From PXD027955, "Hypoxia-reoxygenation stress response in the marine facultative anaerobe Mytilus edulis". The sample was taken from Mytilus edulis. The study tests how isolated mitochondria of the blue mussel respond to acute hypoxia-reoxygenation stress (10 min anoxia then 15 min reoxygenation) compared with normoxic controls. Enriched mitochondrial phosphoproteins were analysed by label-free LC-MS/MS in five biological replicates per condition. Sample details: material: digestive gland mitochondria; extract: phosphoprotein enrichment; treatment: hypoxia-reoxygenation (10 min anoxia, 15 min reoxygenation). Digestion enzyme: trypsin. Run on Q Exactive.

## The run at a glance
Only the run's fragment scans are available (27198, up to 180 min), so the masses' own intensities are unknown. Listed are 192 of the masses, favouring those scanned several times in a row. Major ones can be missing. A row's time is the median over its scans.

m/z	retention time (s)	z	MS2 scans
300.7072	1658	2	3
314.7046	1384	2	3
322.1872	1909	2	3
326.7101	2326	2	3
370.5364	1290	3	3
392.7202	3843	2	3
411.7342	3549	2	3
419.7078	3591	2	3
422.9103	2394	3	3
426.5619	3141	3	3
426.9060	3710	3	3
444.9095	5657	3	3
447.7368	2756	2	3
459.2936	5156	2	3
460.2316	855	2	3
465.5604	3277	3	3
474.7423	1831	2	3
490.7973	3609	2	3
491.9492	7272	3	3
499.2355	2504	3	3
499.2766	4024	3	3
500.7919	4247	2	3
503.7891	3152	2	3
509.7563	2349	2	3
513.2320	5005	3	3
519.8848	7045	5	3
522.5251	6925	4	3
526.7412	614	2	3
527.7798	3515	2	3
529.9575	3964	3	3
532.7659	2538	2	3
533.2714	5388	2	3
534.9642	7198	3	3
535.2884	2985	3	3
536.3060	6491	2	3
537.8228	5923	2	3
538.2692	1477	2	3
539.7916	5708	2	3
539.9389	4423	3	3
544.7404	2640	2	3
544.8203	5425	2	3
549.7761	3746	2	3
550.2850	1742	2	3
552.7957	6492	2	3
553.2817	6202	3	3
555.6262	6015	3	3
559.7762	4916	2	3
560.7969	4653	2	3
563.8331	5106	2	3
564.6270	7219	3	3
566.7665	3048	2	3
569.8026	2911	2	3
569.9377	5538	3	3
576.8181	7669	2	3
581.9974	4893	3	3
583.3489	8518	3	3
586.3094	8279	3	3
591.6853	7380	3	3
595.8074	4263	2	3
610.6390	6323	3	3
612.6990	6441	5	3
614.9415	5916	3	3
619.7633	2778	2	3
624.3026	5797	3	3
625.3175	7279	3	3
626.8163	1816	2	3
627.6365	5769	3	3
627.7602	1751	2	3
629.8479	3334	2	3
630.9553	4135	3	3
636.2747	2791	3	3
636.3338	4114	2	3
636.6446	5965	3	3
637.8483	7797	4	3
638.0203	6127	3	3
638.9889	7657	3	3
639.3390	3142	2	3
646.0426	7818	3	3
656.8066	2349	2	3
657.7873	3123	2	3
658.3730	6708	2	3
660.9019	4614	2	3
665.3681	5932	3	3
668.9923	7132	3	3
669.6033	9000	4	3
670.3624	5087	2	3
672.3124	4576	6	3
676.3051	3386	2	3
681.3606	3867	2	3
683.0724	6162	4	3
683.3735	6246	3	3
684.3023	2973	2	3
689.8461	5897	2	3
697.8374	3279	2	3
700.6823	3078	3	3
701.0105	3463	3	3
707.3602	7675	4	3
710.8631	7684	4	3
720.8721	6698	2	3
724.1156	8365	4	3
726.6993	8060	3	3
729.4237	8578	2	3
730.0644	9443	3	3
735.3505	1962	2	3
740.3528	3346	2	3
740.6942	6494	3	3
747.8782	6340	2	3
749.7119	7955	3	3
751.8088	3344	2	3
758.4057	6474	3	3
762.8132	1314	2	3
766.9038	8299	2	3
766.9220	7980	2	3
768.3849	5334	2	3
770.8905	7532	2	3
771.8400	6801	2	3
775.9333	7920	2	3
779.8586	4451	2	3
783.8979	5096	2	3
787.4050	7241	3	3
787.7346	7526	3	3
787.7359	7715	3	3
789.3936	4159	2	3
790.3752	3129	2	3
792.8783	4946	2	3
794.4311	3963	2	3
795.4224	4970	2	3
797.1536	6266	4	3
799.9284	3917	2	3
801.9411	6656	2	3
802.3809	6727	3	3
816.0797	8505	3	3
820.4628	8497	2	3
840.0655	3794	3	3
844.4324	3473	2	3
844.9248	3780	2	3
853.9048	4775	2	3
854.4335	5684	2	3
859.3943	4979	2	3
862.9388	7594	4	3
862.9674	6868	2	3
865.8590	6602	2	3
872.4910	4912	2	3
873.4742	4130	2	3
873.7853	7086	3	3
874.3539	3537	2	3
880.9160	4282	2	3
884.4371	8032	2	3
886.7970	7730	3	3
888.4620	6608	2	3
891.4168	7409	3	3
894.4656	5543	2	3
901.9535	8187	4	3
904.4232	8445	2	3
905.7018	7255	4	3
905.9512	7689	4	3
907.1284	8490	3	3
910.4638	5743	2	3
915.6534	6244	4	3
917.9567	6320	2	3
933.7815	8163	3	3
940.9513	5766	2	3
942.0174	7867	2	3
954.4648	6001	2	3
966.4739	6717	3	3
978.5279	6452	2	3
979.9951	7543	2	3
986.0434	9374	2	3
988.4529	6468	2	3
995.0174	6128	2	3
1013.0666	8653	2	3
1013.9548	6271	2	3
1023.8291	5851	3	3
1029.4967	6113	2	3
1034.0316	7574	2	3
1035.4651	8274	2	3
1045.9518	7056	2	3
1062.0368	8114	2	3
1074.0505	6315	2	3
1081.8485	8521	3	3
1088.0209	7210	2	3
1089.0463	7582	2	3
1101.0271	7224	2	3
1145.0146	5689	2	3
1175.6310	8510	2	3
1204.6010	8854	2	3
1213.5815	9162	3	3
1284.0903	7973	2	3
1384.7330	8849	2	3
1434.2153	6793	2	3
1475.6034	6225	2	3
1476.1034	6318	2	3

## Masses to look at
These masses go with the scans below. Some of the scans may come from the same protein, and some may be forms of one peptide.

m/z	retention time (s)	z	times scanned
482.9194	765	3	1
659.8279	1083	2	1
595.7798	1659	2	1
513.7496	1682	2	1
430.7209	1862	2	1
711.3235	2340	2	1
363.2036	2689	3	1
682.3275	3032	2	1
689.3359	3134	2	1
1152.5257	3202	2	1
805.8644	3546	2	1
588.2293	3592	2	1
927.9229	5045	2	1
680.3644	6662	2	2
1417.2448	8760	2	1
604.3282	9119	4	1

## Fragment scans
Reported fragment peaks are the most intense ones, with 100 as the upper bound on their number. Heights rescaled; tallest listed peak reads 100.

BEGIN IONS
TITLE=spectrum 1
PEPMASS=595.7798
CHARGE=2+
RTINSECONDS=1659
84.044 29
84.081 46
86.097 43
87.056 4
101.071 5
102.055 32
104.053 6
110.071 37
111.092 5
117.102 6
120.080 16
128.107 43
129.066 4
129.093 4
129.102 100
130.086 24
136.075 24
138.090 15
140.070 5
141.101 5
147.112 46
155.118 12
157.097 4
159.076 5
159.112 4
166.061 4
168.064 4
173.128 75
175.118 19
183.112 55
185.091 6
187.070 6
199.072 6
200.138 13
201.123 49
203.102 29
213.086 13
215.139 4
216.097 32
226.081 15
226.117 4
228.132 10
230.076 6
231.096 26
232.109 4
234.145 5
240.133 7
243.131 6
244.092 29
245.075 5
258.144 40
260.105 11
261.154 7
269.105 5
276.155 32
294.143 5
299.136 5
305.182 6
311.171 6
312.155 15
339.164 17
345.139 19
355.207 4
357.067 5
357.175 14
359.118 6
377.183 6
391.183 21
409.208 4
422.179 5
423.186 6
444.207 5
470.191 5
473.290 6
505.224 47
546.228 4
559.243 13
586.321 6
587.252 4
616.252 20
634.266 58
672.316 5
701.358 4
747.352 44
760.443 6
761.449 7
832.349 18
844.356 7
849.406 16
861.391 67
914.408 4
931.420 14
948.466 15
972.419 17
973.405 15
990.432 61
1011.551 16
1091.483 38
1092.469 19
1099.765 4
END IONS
Peak identities: 147.112 [y1 +K], 276.155 [y2 +E], 391.183 [y3 +D], 505.224 [y4 +N], 634.266 [y5 +E], 747.352 [y6 +L], 861.391 [y7 +N], 990.432 [y8 +E], 1091.483 [y9 +T], 201.123 [b2 +VT], 444.207 [b4 +EN], 129.102 [y1-H2O], 130.086 [y1-NH3], 258.144 [y2-H2O], 616.252 [y5-H2O], 972.419 [y8-H2O], 973.405 [y8-NH3], 183.112 [b2-H2O], 312.155 [b3-H2O], 173.128 [a2], 200.138 [internal-NL-CO], 203.102 [internal-TE-CO], 213.086 [internal-TE-H2O], 216.097 [internal-EN-CO], 226.081 [internal-EN-H2O], 228.132 [internal-NL], 230.076 [internal-ND], 231.096 [internal-TE], 244.092 [internal-EN], 245.075 [internal-DE], 339.164 [internal-ENL-H2O], 345.139 [internal-TEN], 357.175 [internal-ENL], 359.118 [internal-END], 84.044 [immonium E-H2O], 84.081 [immonium K-NH3], 86.097 [immonium L/I], 87.056 [immonium N], 102.055 [immonium E]
Call: VTENLENDEK
How sure: 99%
Protein: YWHAB_Q_Z (MEDL_42393, A0A8S3TGS3)

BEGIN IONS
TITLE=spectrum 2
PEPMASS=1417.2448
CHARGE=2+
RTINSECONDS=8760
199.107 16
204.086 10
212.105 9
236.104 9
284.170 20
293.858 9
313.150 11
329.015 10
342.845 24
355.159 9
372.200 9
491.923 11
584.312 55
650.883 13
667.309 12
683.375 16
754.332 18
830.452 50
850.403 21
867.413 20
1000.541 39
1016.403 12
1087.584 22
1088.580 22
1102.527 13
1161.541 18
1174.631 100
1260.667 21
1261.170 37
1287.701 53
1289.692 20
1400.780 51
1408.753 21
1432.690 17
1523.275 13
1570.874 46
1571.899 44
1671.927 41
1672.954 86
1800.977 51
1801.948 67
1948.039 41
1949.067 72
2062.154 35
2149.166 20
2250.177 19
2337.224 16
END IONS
Peak identities: nothing assigned
Call: unassigned

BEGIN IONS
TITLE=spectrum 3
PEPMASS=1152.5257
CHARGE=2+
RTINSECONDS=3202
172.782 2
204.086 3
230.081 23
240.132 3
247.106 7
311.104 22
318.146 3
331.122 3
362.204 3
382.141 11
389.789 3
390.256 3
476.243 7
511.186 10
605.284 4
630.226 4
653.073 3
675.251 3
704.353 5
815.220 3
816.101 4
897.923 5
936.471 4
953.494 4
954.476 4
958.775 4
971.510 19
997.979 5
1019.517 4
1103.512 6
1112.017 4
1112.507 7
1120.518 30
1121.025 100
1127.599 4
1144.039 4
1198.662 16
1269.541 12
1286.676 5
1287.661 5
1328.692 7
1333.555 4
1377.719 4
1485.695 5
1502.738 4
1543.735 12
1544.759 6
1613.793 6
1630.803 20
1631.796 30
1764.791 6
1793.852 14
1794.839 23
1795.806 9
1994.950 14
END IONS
Peak identities: 362.204 [y3 +SQK], 476.243 [y4 +N], 605.284 [y5 +E], 704.353 [y6 +V], 971.510 [y9 +PGI], 1127.599 [y10 +R], 1198.662 [y11 +A], 1543.735 [y14 +SEE], 1630.803 [y15 +S], 1793.852 [y16 +Y], 311.104 [b2 +YM(+15.99)], 382.141 [b3 +A], 511.186 [b4 +E], 953.494 [y9-H2O], 954.476 [y9-NH3], 1613.793 [y15-NH3], 247.106 [b2-CH4SO], 318.146 [b3-CH4SO], 1764.791 [b16-CH4SO], 1120.518 [prec-CH4SO²⁺], 331.122 [internal-ENS], 1631.796 [y15 isotope]
Call: YM(+15.99)AEYSSEEARPGIVENSQK
How sure: 99%
Protein: YWHAB_Q_Z (MEDL_42393, A0A8S3TGS3)

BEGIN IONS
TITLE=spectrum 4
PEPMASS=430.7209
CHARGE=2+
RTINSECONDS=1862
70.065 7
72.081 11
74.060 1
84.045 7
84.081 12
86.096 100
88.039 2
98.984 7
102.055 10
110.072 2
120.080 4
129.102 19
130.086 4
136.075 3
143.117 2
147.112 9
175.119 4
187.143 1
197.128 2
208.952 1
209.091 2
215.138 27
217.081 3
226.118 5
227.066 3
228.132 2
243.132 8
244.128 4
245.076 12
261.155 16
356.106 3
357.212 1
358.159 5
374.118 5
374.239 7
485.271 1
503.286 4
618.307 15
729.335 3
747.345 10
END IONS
Peak identities: 147.112 [y1 +K], 261.155 [y2 +N], 374.239 [y3 +L], 503.286 [y4 +E], 618.307 [y5 +D], 747.345 [y6 +E], 243.132 [b2 +LE], 358.159 [b3 +D], 129.102 [y1-H2O], 130.086 [y1-NH3], 244.128 [y2-NH3], 357.212 [y3-NH3], 485.271 [y4-H2O], 729.335 [y6-H2O], 215.138 [a2], 217.081 [internal-ED-CO], 227.066 [internal-ED-H2O], 228.132 [internal-LN], 245.076 [internal-ED], 356.106 [internal-EDE-H2O], 374.118 [internal-EDE], 84.045 [immonium E-H2O], 84.081 [immonium K-NH3], 86.096 [immonium L/I], 88.039 [immonium D], 102.055 [immonium E]
Call: LEDELNK
How sure: 99%
Protein: YWHAB_Q_Z (MEDL_42393, A0A8S3TGS3)

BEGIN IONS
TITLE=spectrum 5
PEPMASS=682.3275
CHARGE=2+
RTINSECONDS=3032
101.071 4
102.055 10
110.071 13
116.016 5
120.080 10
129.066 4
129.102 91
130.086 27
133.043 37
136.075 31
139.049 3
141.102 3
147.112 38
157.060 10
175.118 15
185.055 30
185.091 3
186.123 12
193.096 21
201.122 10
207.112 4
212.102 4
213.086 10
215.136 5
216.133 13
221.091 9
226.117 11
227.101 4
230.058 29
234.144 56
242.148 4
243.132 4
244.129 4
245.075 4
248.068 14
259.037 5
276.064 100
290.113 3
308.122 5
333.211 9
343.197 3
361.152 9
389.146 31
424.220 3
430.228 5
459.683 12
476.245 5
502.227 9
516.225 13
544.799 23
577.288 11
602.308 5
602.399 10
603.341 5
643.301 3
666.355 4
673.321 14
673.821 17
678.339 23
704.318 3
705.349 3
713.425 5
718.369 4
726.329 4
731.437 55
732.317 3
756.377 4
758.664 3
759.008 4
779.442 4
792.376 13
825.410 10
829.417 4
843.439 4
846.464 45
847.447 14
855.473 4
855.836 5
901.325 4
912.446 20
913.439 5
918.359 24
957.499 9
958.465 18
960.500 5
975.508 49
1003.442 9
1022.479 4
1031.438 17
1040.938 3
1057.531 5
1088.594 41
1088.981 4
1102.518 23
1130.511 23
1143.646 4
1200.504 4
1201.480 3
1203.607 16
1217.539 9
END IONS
Peak identities: 147.112 [y1 +K], 234.144 [y2 +S], 333.211 [y3 +V], 602.399 [y5 +RI], 731.437 [y6 +E], 846.464 [y7 +D], 975.508 [y8 +E], 1088.594 [y9 +L], 544.799 [y9²⁺], 1203.607 [y10 +D], 602.308 [y10²⁺], 276.064 [b2 +C(+57.02)D], 389.146 [b3 +L], 918.359 [b7], 459.683 [b7²⁺], 1031.438 [b8 +I], 516.225 [b8²⁺], 1130.511 [b9 +V], 1217.539 [b10 +S], 129.102 [y1-H2O], 130.086 [y1-NH3], 216.133 [y2-H2O], 713.425 [y6-H2O], 957.499 [y8-H2O], 901.325 [b7-NH3], 1200.504 [b10-NH3], 133.043 [a1], 248.068 [a2], 361.152 [a3], 1003.442 [a8], 1102.518 [a9], 673.321 [prec-H2O²⁺], 673.821 [prec-NH3²⁺], 215.136 [internal-LE-CO], 243.132 [internal-LE], 245.075 [internal-ED], 102.055 [immonium E]
Call: C(+57.02)DLEDERIVSK
How sure: 99%
Protein: small monomeric GTPase (MEDL_24132, A0A8S3RT08)

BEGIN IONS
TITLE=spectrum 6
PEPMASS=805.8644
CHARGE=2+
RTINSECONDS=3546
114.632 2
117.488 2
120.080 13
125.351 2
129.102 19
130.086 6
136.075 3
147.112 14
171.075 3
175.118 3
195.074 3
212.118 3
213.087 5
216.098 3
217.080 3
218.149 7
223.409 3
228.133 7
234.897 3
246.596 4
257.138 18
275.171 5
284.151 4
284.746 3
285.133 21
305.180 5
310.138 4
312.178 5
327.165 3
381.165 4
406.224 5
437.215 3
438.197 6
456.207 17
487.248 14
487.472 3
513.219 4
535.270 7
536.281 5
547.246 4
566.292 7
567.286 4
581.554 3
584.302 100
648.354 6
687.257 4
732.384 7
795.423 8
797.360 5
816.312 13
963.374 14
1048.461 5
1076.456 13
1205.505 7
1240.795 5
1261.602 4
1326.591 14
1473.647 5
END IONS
Peak identities: 147.112 [y1 +K], 218.149 [y2 +A], 305.180 [y3 +S], 406.224 [y4 +T], 535.270 [y5 +E], 648.354 [y6 +L], 795.423 [y7 +F], 1326.591 [y11], 1473.647 [y12 +F], 285.133 [b2 +HF], 513.219 [b4 +NN], 687.257 [b5 +C(+71.04)], 816.312 [b6 +E], 963.374 [b7 +F], 1076.456 [b8 +L], 1205.505 [b9 +E], 129.102 [y1-H2O], 130.086 [y1-NH3], 381.165 [b3-H2O], 257.138 [a2], 1048.461 [a8], 797.360 [prec-NH3²⁺], 120.080 [immonium F]
Call: HFNNC(+71.04)EFLETSAK
How sure: 90%
Protein: small monomeric GTPase (MEDL_24132, A0A8S3RT08)

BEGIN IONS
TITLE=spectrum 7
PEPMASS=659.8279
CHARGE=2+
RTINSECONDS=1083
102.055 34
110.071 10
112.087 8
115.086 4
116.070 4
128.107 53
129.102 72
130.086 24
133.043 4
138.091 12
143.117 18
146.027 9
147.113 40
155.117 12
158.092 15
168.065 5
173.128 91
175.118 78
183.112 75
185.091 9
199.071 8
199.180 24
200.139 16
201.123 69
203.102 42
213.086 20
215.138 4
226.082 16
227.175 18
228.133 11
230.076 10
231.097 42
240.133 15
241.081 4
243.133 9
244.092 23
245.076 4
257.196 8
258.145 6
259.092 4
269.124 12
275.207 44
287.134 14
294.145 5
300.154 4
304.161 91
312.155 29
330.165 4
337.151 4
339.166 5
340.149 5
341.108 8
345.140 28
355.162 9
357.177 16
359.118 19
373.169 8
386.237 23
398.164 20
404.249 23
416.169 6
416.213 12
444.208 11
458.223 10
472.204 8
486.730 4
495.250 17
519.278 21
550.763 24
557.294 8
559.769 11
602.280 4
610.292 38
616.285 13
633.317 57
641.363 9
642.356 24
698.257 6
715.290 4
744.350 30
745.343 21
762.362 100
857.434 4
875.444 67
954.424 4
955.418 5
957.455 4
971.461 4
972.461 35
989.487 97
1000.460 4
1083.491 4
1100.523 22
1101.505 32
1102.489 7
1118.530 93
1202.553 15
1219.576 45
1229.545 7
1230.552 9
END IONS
Compared with scan 1, this peptide measures about 128.10 Da heavier. Recurring here: scan 1's b2, b4 and y1. Moved by the same mass: scan 1's y2 to 404.249 (y3 here), y3 to 519.278 (y4 here), y4 to 633.317 (y5 here), y5 to 762.362 (y6 here), y6 to 875.444 (y7 here).
Peak identities: 147.113 [y1 +K], 275.207 [y2 +K], 404.249 [y3 +E], 519.278 [y4 +D], 633.317 [y5 +N], 762.362 [y6 +E], 875.444 [y7 +L], 989.487 [y8 +N], 495.250 [y8²⁺], 1118.530 [y9 +E], 559.769 [y9²⁺], 1219.576 [y10 +T], 610.292 [y10²⁺], 201.123 [b2 +VT], 330.165 [b3 +E], 444.208 [b4 +N], 557.294 [b5 +L], 129.102 [y1-H2O], 130.086 [y1-NH3], 257.196 [y2-H2O], 386.237 [y3-H2O], 744.350 [y6-H2O], 373.169 [y6-NH3²⁺], 857.434 [y7-H2O], 972.461 [y8-NH3], 486.730 [y8-NH3²⁺], 1100.523 [y9-H2O], 1101.505 [y9-NH3], 550.763 [y9-H2O²⁺], 1202.553 [y10-NH3], 183.112 [b2-H2O], 312.155 [b3-H2O], 173.128 [a2], 416.213 [a4], 200.139 [internal-NL-CO], 203.102 [internal-TE-CO], 213.086 [internal-TE-H2O], 215.138 [internal-LE-CO], 226.082 [internal-EN-H2O], 228.133 [internal-NL], 230.076 [internal-ND], 231.097 [internal-TE], 240.133 [internal-EK-H2O], 243.133 [internal-LE], 244.092 [internal-EN], 245.076 [internal-DE], 258.145 [internal-EK], 339.166 [internal-ENL-H2O], 341.108 [internal-END-H2O], 345.140 [internal-TEN], 357.177 [internal-ENL], 359.118 [internal-END], 458.223 [internal-TENL], 472.204 [internal-LEND], 102.055 [immonium E]
Call: VTENLENDEKK
How sure: 99%
Protein: YWHAB_Q_Z (MEDL_42393, A0A8S3TGS3)

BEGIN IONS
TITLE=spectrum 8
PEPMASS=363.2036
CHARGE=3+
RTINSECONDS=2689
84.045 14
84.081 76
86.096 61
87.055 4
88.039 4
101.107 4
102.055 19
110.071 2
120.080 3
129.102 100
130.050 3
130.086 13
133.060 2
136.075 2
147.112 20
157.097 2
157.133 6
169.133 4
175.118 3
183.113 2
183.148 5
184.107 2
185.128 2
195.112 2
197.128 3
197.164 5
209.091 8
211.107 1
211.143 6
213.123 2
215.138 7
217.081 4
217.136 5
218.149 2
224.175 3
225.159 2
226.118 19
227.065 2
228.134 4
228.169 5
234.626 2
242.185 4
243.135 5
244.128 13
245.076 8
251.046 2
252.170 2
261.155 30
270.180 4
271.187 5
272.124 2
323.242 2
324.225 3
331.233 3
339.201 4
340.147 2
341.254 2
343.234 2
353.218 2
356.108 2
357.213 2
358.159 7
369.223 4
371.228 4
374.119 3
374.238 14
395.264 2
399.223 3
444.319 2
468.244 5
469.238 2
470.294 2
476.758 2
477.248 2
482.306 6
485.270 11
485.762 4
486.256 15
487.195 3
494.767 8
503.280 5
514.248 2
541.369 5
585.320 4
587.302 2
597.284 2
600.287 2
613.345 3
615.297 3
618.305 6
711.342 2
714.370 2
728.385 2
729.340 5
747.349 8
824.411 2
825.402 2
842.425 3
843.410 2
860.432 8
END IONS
Compared with scan 4, the neutral mass is about 227.16 Da heavier. Shared peaks include scan 4's y1, y2, y3, y4, y5 and y6. Moved by the same mass: that scan's b2 to 470.294 (b4 here), b3 to 585.320 (b5 here).
Peak identities: 147.112 [y1 +K], 261.155 [y2 +N], 374.238 [y3 +L], 503.280 [y4 +E], 618.305 [y5 +D], 747.349 [y6 +E], 860.432 [y7 +L], 494.767 [y8²⁺ +K], 228.169 [b2 +VK], 341.254 [b3 +L], 470.294 [b4 +E], 585.320 [b5 +D], 714.370 [b6 +E], 129.102 [y1-H2O], 130.086 [y1-NH3], 244.128 [y2-NH3], 357.213 [y3-NH3], 485.270 [y4-H2O], 486.256 [y4-NH3], 729.340 [y6-H2O], 842.425 [y7-H2O], 843.410 [y7-NH3], 485.762 [y8-H2O²⁺], 211.143 [b2-NH3], 323.242 [b3-H2O], 324.225 [b3-NH3], 340.147 [internal-LED-H2O], 353.218 [internal-KLE-H2O], 356.108 [internal-EDE-H2O], 358.159 [internal-LED], 371.228 [internal-KLE], 374.119 [internal-EDE], 84.045 [immonium E-H2O], 84.081 [immonium K-NH3], 86.096 [immonium L/I], 87.055 [immonium N], 88.039 [immonium D], 101.107 [immonium K], 102.055 [immonium E]
Call: VKLEDELNK
How sure: 99%
Protein: YWHAB_Q_Z (MEDL_42393, A0A8S3TGS3)

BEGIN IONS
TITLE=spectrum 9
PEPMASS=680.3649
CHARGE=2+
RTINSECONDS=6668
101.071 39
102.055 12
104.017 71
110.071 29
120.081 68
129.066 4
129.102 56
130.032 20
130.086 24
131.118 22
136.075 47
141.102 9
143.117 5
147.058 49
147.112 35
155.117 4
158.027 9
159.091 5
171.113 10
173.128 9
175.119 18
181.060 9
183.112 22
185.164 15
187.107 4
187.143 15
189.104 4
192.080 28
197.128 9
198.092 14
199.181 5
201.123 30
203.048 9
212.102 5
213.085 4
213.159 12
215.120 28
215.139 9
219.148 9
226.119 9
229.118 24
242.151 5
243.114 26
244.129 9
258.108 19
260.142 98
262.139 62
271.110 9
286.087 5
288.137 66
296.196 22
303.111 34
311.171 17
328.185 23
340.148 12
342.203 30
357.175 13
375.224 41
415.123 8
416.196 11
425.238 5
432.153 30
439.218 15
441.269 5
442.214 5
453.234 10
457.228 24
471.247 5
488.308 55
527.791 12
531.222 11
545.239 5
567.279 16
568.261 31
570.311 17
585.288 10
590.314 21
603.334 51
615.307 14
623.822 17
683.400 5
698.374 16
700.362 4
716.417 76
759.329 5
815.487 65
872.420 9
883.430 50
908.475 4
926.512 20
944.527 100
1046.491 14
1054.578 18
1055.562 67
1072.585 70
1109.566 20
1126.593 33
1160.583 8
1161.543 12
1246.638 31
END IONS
Peak identities: 147.112 [y1 +K], 262.139 [y2 +D], 375.224 [y3 +L], 488.308 [y4 +L], 603.334 [y5 +D], 716.417 [y6 +L], 815.487 [y7 +V], 944.527 [y8 +E], 1072.585 [y9 +Q], 1246.638 [y10 +C(+71.04)], 623.822 [y10²⁺], 288.137 [b2 +IC(+71.04)], 416.196 [b3 +Q], 545.239 [b4 +E], 872.420 [b7 +VLD], 129.102 [y1-H2O], 130.086 [y1-NH3], 244.129 [y2-H2O], 926.512 [y8-H2O], 1054.578 [y9-H2O], 1055.562 [y9-NH3], 527.791 [y9-H2O²⁺], 615.307 [y10-NH3²⁺], 260.142 [a2], 185.164 [internal-VL-CO], 201.123 [internal-EV-CO], 213.159 [internal-VL], 229.118 [internal-EV], 258.108 [internal-QE], 303.111 [internal-C(+71.04)Q], 328.185 [internal-VLD], 342.203 [internal-EVL], 357.175 [internal-QEV], 432.153 [internal-C(+71.04)QE], 441.269 [internal-VLDL], 457.228 [internal-EVLD], 531.222 [internal-C(+71.04)QEV], 101.071 [immonium Q], 102.055 [immonium E]
Call: IC(+71.04)QEVLDLLDK
How sure: 90%
Protein: YWHAB_Q_Z (MEDL_42393, A0A8S3TGS3)

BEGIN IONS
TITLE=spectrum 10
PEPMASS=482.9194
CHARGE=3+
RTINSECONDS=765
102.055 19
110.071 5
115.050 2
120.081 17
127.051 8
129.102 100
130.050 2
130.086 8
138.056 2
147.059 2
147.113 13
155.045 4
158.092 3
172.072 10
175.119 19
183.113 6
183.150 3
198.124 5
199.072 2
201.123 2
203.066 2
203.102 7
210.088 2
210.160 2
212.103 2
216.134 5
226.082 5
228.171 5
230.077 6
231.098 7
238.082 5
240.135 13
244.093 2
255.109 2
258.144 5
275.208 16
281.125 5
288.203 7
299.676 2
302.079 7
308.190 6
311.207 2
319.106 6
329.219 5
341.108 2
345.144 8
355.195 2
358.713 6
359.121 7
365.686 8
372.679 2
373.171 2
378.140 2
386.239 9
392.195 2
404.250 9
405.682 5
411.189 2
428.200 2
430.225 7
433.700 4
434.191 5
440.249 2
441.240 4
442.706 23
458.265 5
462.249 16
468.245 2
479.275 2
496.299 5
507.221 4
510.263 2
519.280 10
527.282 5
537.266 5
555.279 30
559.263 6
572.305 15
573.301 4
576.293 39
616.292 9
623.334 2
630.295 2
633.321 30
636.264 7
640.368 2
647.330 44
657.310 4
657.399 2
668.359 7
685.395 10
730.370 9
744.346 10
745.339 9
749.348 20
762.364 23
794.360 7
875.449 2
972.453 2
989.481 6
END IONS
Relative to scan 7, this peptide measures about 128.10 Da heavier. Shared peaks include that scan's y1, y2, y3, y4, y5, y6 and y7. Moved by the same mass: that scan's b2 to 329.219 (b3 here), b3 to 458.265 (b4 here), b4 to 572.305 (b5 here), b5 to 685.395 (b6 here).
Peak identities: 147.113 [y1 +K], 275.208 [y2 +K], 404.250 [y3 +E], 519.280 [y4 +D], 633.321 [y5 +N], 762.364 [y6 +E], 875.449 [y7 +L], 228.171 [b2 +KV], 329.219 [b3 +T], 458.265 [b4 +E], 572.305 [b5 +N], 685.395 [b6 +L], 129.102 [y1-H2O], 130.086 [y1-NH3], 386.239 [y3-H2O], 616.292 [y5-NH3], 744.346 [y6-H2O], 745.339 [y6-NH3], 372.679 [y6-H2O²⁺], 373.171 [y6-NH3²⁺], 210.160 [b2-H2O], 311.207 [b3-H2O], 440.249 [b4-H2O], 555.279 [b5-NH3], 668.359 [b6-NH3], 341.108 [internal-END-H2O], 345.144 [internal-TEN], 359.121 [internal-END], 102.055 [immonium E]
Call: KVTENLENDEKK
How sure: 99%
Protein: YWHAB_Q_Z (MEDL_42393, A0A8S3TGS3)

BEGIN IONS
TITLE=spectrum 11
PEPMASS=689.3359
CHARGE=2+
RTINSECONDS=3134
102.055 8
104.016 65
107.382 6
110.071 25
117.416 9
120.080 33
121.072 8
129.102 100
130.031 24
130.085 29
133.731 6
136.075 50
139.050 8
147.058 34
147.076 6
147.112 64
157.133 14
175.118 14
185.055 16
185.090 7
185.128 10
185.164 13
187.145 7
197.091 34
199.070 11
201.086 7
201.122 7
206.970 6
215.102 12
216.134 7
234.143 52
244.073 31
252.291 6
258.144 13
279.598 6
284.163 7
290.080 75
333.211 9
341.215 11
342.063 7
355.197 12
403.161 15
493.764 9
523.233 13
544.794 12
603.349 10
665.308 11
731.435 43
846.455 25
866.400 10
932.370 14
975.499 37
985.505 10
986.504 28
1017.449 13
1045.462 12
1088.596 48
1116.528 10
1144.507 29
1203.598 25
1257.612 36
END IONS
Compared with scan 5, this peptide measures about 14.02 Da heavier. The peaks in common include that scan's y2, y3, y6, y7, y8, y9, y9²⁺ and y10. Moved by the same mass, divided by the ion's charge: scan 5's b2 to 290.080, b3 to 403.161, b7 to 932.370, b8 to 1045.462, b8²⁺ to 523.233.
Peak identities: 147.112 [y1 +K], 234.143 [y2 +S], 333.211 [y3 +V], 731.435 [y6 +ERI], 846.455 [y7 +D], 975.499 [y8 +E], 1088.596 [y9 +L], 544.794 [y9²⁺], 1203.598 [y10 +D], 290.080 [b2 +C(+71.04)D], 403.161 [b3 +L], 932.370 [b7], 1045.462 [b8 +I], 523.233 [b8²⁺], 1144.507 [b9 +V], 129.102 [y1-H2O], 130.085 [y1-NH3], 216.134 [y2-H2O], 147.058 [a1], 1116.528 [a9], 102.055 [immonium E]
Call: C(+71.04)DLEDERIVSK
How sure: 90%
Protein: small monomeric GTPase (MEDL_24132, A0A8S3RT08)

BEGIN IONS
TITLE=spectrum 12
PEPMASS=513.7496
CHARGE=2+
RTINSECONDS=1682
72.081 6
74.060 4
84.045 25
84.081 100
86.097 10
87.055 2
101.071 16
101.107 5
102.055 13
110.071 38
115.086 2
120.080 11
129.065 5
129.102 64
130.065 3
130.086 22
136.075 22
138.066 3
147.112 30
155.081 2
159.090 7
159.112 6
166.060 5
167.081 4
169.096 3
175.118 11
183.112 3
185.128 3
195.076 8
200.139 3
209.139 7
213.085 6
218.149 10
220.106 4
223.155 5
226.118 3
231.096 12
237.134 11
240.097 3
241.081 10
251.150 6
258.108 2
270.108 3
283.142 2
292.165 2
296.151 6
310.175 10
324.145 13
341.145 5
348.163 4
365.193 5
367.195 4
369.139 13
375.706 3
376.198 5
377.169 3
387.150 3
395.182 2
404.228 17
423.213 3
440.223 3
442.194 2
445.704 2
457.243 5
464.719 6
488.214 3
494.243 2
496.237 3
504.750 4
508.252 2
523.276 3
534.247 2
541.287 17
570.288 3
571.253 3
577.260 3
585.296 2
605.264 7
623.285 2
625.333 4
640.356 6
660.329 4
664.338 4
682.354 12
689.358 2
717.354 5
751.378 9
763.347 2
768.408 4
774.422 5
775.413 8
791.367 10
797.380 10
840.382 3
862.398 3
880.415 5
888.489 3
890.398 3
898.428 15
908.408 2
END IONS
Peak identities: 147.112 [y1 +K], 218.149 [y2 +A], 404.228 [y3 +W], 541.287 [y4 +H], 640.356 [y5 +V], 768.408 [y6 +Q], 387.150 [b3 +EEQ], 129.102 [y1-H2O], 130.086 [y1-NH3], 200.139 [y2-H2O], 523.276 [y4-H2O], 376.198 [y6-NH3²⁺], 440.223 [y7-H2O²⁺], 241.081 [b2-H2O], 369.139 [b3-H2O], 605.264 [b5-H2O], 102.055 [a1], 231.096 [a2], 504.750 [prec-H2O²⁺], 365.193 [internal-QVH], 395.182 [internal-HWA], 423.213 [internal-VHW], 72.081 [immonium V], 84.045 [immonium E-H2O], 84.081 [immonium K-NH3], 101.071 [immonium Q], 101.107 [immonium K], 110.071 [immonium H], 159.090 [immonium W]
Call: EEQVHWAK
How sure: 90%
Protein: YWHAB_Q_Z (MEDL_42393, A0A8S3TGS3)

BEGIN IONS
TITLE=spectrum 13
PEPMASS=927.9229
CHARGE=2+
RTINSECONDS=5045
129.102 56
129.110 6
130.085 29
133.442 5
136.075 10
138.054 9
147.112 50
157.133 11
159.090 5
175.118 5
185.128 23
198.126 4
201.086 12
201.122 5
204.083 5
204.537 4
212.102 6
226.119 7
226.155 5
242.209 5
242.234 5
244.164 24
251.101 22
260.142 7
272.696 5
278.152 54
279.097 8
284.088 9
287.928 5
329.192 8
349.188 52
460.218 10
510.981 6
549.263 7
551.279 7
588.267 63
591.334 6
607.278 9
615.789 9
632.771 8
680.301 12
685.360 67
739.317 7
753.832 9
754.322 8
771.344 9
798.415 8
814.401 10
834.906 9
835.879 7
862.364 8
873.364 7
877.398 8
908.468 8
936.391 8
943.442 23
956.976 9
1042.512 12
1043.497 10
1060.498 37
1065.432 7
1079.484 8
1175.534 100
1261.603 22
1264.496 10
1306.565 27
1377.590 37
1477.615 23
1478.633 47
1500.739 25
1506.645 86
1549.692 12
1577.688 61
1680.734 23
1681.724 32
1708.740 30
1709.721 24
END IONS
Peak identities: 147.112 [y1 +K], 278.152 [y2 +M], 349.188 [y3 +A], 549.263 [y5 +AE], 680.301 [y6 +M], 607.278 [y10²⁺], 771.344 [y13²⁺ +QAE], 185.128 [b2 +IA], 798.415 [b7], 1060.498 [b9 +FD], 1175.534 [b10 +D], 588.267 [b10²⁺], 1306.565 [b11 +M], 1377.590 [b12 +A], 1506.645 [b13 +E], 753.832 [b13²⁺], 1577.688 [b14 +A], 1708.740 [b15 +M], 129.102 [y1-H2O], 130.085 [y1-NH3], 260.142 [y2-H2O], 460.218 [y4-H2O], 862.364 [y15-H2O²⁺], 1042.512 [b9-H2O], 1043.497 [b9-NH3], 157.133 [a2], 1549.692 [a14], 1680.734 [a15], 201.086 [internal-AE], 1681.724 [a15 isotope]
Call: IAEQAERFDDMAEAMK
How sure: 99%
Protein: YWHAB_Q_Z (MEDL_42393, A0A8S3TGS3)

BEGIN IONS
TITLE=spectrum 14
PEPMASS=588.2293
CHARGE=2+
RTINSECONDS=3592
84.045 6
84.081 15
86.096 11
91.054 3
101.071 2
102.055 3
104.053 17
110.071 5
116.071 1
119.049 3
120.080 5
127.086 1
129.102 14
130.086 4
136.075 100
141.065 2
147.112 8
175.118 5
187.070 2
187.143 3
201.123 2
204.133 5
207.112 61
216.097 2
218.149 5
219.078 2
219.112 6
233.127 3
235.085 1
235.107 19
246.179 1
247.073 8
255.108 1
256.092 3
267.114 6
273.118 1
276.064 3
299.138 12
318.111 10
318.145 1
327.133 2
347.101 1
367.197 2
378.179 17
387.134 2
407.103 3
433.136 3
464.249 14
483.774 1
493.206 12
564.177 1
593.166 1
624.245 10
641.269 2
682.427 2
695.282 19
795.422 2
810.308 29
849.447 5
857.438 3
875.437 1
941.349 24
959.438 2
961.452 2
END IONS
Peak identities: 147.112 [y1 +K], 218.149 [y2 +A], 378.179 [y3 +C(+57.02)], 493.206 [y4 +D], 624.245 [y5 +M], 695.282 [y6 +A], 810.308 [y7 +D], 941.349 [y8 +M], 235.107 [b2 +AY], 129.102 [y1-H2O], 130.086 [y1-NH3], 201.123 [y2-NH3], 207.112 [a2], 187.070 [internal-DA], 219.078 [internal-MD-CO], 247.073 [internal-MD], 276.064 [internal-DC(+57.02)], 318.111 [internal-MDA], 347.101 [internal-DC(+57.02)A], 407.103 [internal-MDC(+57.02)], 433.136 [internal-DAMD], 84.081 [immonium K-NH3], 104.053 [immonium M], 136.075 [immonium Y]
Call: AYMDAMDC(+57.02)AK
How sure: 99%
Protein: YWHAB_Q_Z (MEDL_42393, A0A8S3TGS3)

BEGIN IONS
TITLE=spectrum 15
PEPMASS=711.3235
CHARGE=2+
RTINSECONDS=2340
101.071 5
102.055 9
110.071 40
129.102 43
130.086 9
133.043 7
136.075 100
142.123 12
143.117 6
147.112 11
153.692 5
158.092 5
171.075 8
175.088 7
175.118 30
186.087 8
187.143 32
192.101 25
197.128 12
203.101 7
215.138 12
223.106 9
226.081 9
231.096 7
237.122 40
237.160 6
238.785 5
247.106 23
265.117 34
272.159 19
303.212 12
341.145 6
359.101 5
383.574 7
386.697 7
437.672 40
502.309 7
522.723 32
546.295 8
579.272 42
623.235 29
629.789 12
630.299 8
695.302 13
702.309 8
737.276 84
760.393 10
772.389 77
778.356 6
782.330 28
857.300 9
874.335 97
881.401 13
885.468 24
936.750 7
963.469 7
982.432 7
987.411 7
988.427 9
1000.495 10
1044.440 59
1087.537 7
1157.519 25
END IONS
Peak identities: 175.118 [y1 +R], 623.235 [y4 +C(+57.02)C(+57.02)Q], 737.276 [y5 +N], 874.335 [y6 +H], 437.672 [y6²⁺], 987.411 [y7 +L], 1044.440 [y8 +G], 522.723 [y8²⁺], 1157.519 [y9 +L], 629.789 [y10²⁺ +T], 265.117 [b2 +YT], 158.092 [y1-NH3], 247.106 [b2-H2O], 237.122 [a2], 702.309 [prec-H2O²⁺], 187.143 [internal-TL-CO], 197.128 [internal-TL-H2O], 215.138 [internal-TL], 272.159 [internal-TLG], 101.071 [immonium Q], 110.071 [immonium H], 133.043 [immonium C(cam)], 136.075 [immonium Y]
Call: YTLGLHNC(+57.02)C(+57.02)QR
How sure: 99%
Protein: APPL1 (MEDL_13480, A0A8S3QWJ6)

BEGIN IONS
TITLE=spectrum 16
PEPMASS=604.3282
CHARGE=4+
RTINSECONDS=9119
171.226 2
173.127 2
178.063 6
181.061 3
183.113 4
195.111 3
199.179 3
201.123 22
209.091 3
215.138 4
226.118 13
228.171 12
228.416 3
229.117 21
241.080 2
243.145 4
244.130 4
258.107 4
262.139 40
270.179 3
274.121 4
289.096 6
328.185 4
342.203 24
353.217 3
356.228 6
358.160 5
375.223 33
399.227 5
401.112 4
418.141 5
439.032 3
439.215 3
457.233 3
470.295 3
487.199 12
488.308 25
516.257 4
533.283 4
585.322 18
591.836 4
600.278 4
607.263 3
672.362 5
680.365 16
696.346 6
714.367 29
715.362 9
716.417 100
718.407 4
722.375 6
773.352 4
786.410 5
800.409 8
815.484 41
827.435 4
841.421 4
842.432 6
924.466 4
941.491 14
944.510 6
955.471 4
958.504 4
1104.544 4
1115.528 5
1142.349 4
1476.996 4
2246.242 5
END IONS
Relative to scan 8, this peptide measures about 1326.69 Da heavier. Shared peaks include that scan's b2, b4, b5 and b6.
Peak identities: 262.139 [y2 +DK], 375.223 [y3 +L], 488.308 [y4 +L], 716.417 [y6 +LD], 815.484 [y7 +V], 228.171 [b2 +VK], 470.295 [b4 +LE], 585.322 [b5 +D], 714.367 [b6 +E], 941.491 [b8 +LN], 591.836 [b10²⁺ +KI], 800.409 [b13²⁺ +C(+57.02)QE], 244.130 [y2-H2O], 696.346 [b6-H2O], 924.466 [b8-NH3], 841.421 [b14-NH3²⁺], 955.471 [b16-NH3²⁺], 201.123 [internal-EV-CO], 229.117 [internal-EV], 243.145 [internal-NK], 258.107 [internal-QE], 274.121 [internal-IC(+57.02)], 289.096 [internal-C(+57.02)Q], 328.185 [internal-VLD], 342.203 [internal-EVL], 356.228 [internal-LNK], 358.160 [internal-LED], 487.199 [internal-LEDE], 516.257 [internal-NKIC(+57.02)]
Call: VKLEDELNKIC(+57.02)QEVLDLLDK
How sure: 99%
Protein: YWHAB_Q_Z (MEDL_42393, A0A8S3TGS3)

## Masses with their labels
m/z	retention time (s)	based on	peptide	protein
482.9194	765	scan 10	KVTENLENDEKK	YWHAB_Q_Z (A0A8S3TGS3)
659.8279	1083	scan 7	VTENLENDEKK	YWHAB_Q_Z (A0A8S3TGS3)
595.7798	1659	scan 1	VTENLENDEK	YWHAB_Q_Z (A0A8S3TGS3)
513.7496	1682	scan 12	EEQVHWAK	YWHAB_Q_Z (A0A8S3TGS3)
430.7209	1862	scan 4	LEDELNK	YWHAB_Q_Z (A0A8S3TGS3)
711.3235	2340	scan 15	YTLGLHNC(+57.02)C(+57.02)QR	APPL1 (A0A8S3QWJ6)
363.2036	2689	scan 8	VKLEDELNK	YWHAB_Q_Z (A0A8S3TGS3)
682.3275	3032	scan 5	C(+57.02)DLEDERIVSK	small monomeric GTPase (A0A8S3RT08)
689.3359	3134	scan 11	C(+71.04)DLEDERIVSK	small monomeric GTPase (A0A8S3RT08)
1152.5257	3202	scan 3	YM(+15.99)AEYSSEEARPGIVENSQK	YWHAB_Q_Z (A0A8S3TGS3)
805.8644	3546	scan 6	HFNNC(+71.04)EFLETSAK	small monomeric GTPase (A0A8S3RT08)
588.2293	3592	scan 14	AYMDAMDC(+57.02)AK	YWHAB_Q_Z (A0A8S3TGS3)
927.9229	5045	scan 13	IAEQAERFDDMAEAMK	YWHAB_Q_Z (A0A8S3TGS3)
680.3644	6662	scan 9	IC(+71.04)QEVLDLLDK	YWHAB_Q_Z (A0A8S3TGS3)
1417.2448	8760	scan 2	unknown	-
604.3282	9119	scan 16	VKLEDELNKIC(+57.02)QEVLDLLDK	YWHAB_Q_Z (A0A8S3TGS3)

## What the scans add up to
- Scans 1, 3, 4, 7, 8, 9, 10, 12, 13, 14 and 16: 11 peptides of YWHAB_Q_Z (MEDL_42393, A0A8S3TGS3). These scans cover residues 7-42, 92-111 and 136-165 of its 248 residues.
- Scans 5, 6 and 11: 2 peptides of small monomeric GTPase (MEDL_24132, A0A8S3RT08). These scans cover residues 118-128 and 137-149 of its 184 residues.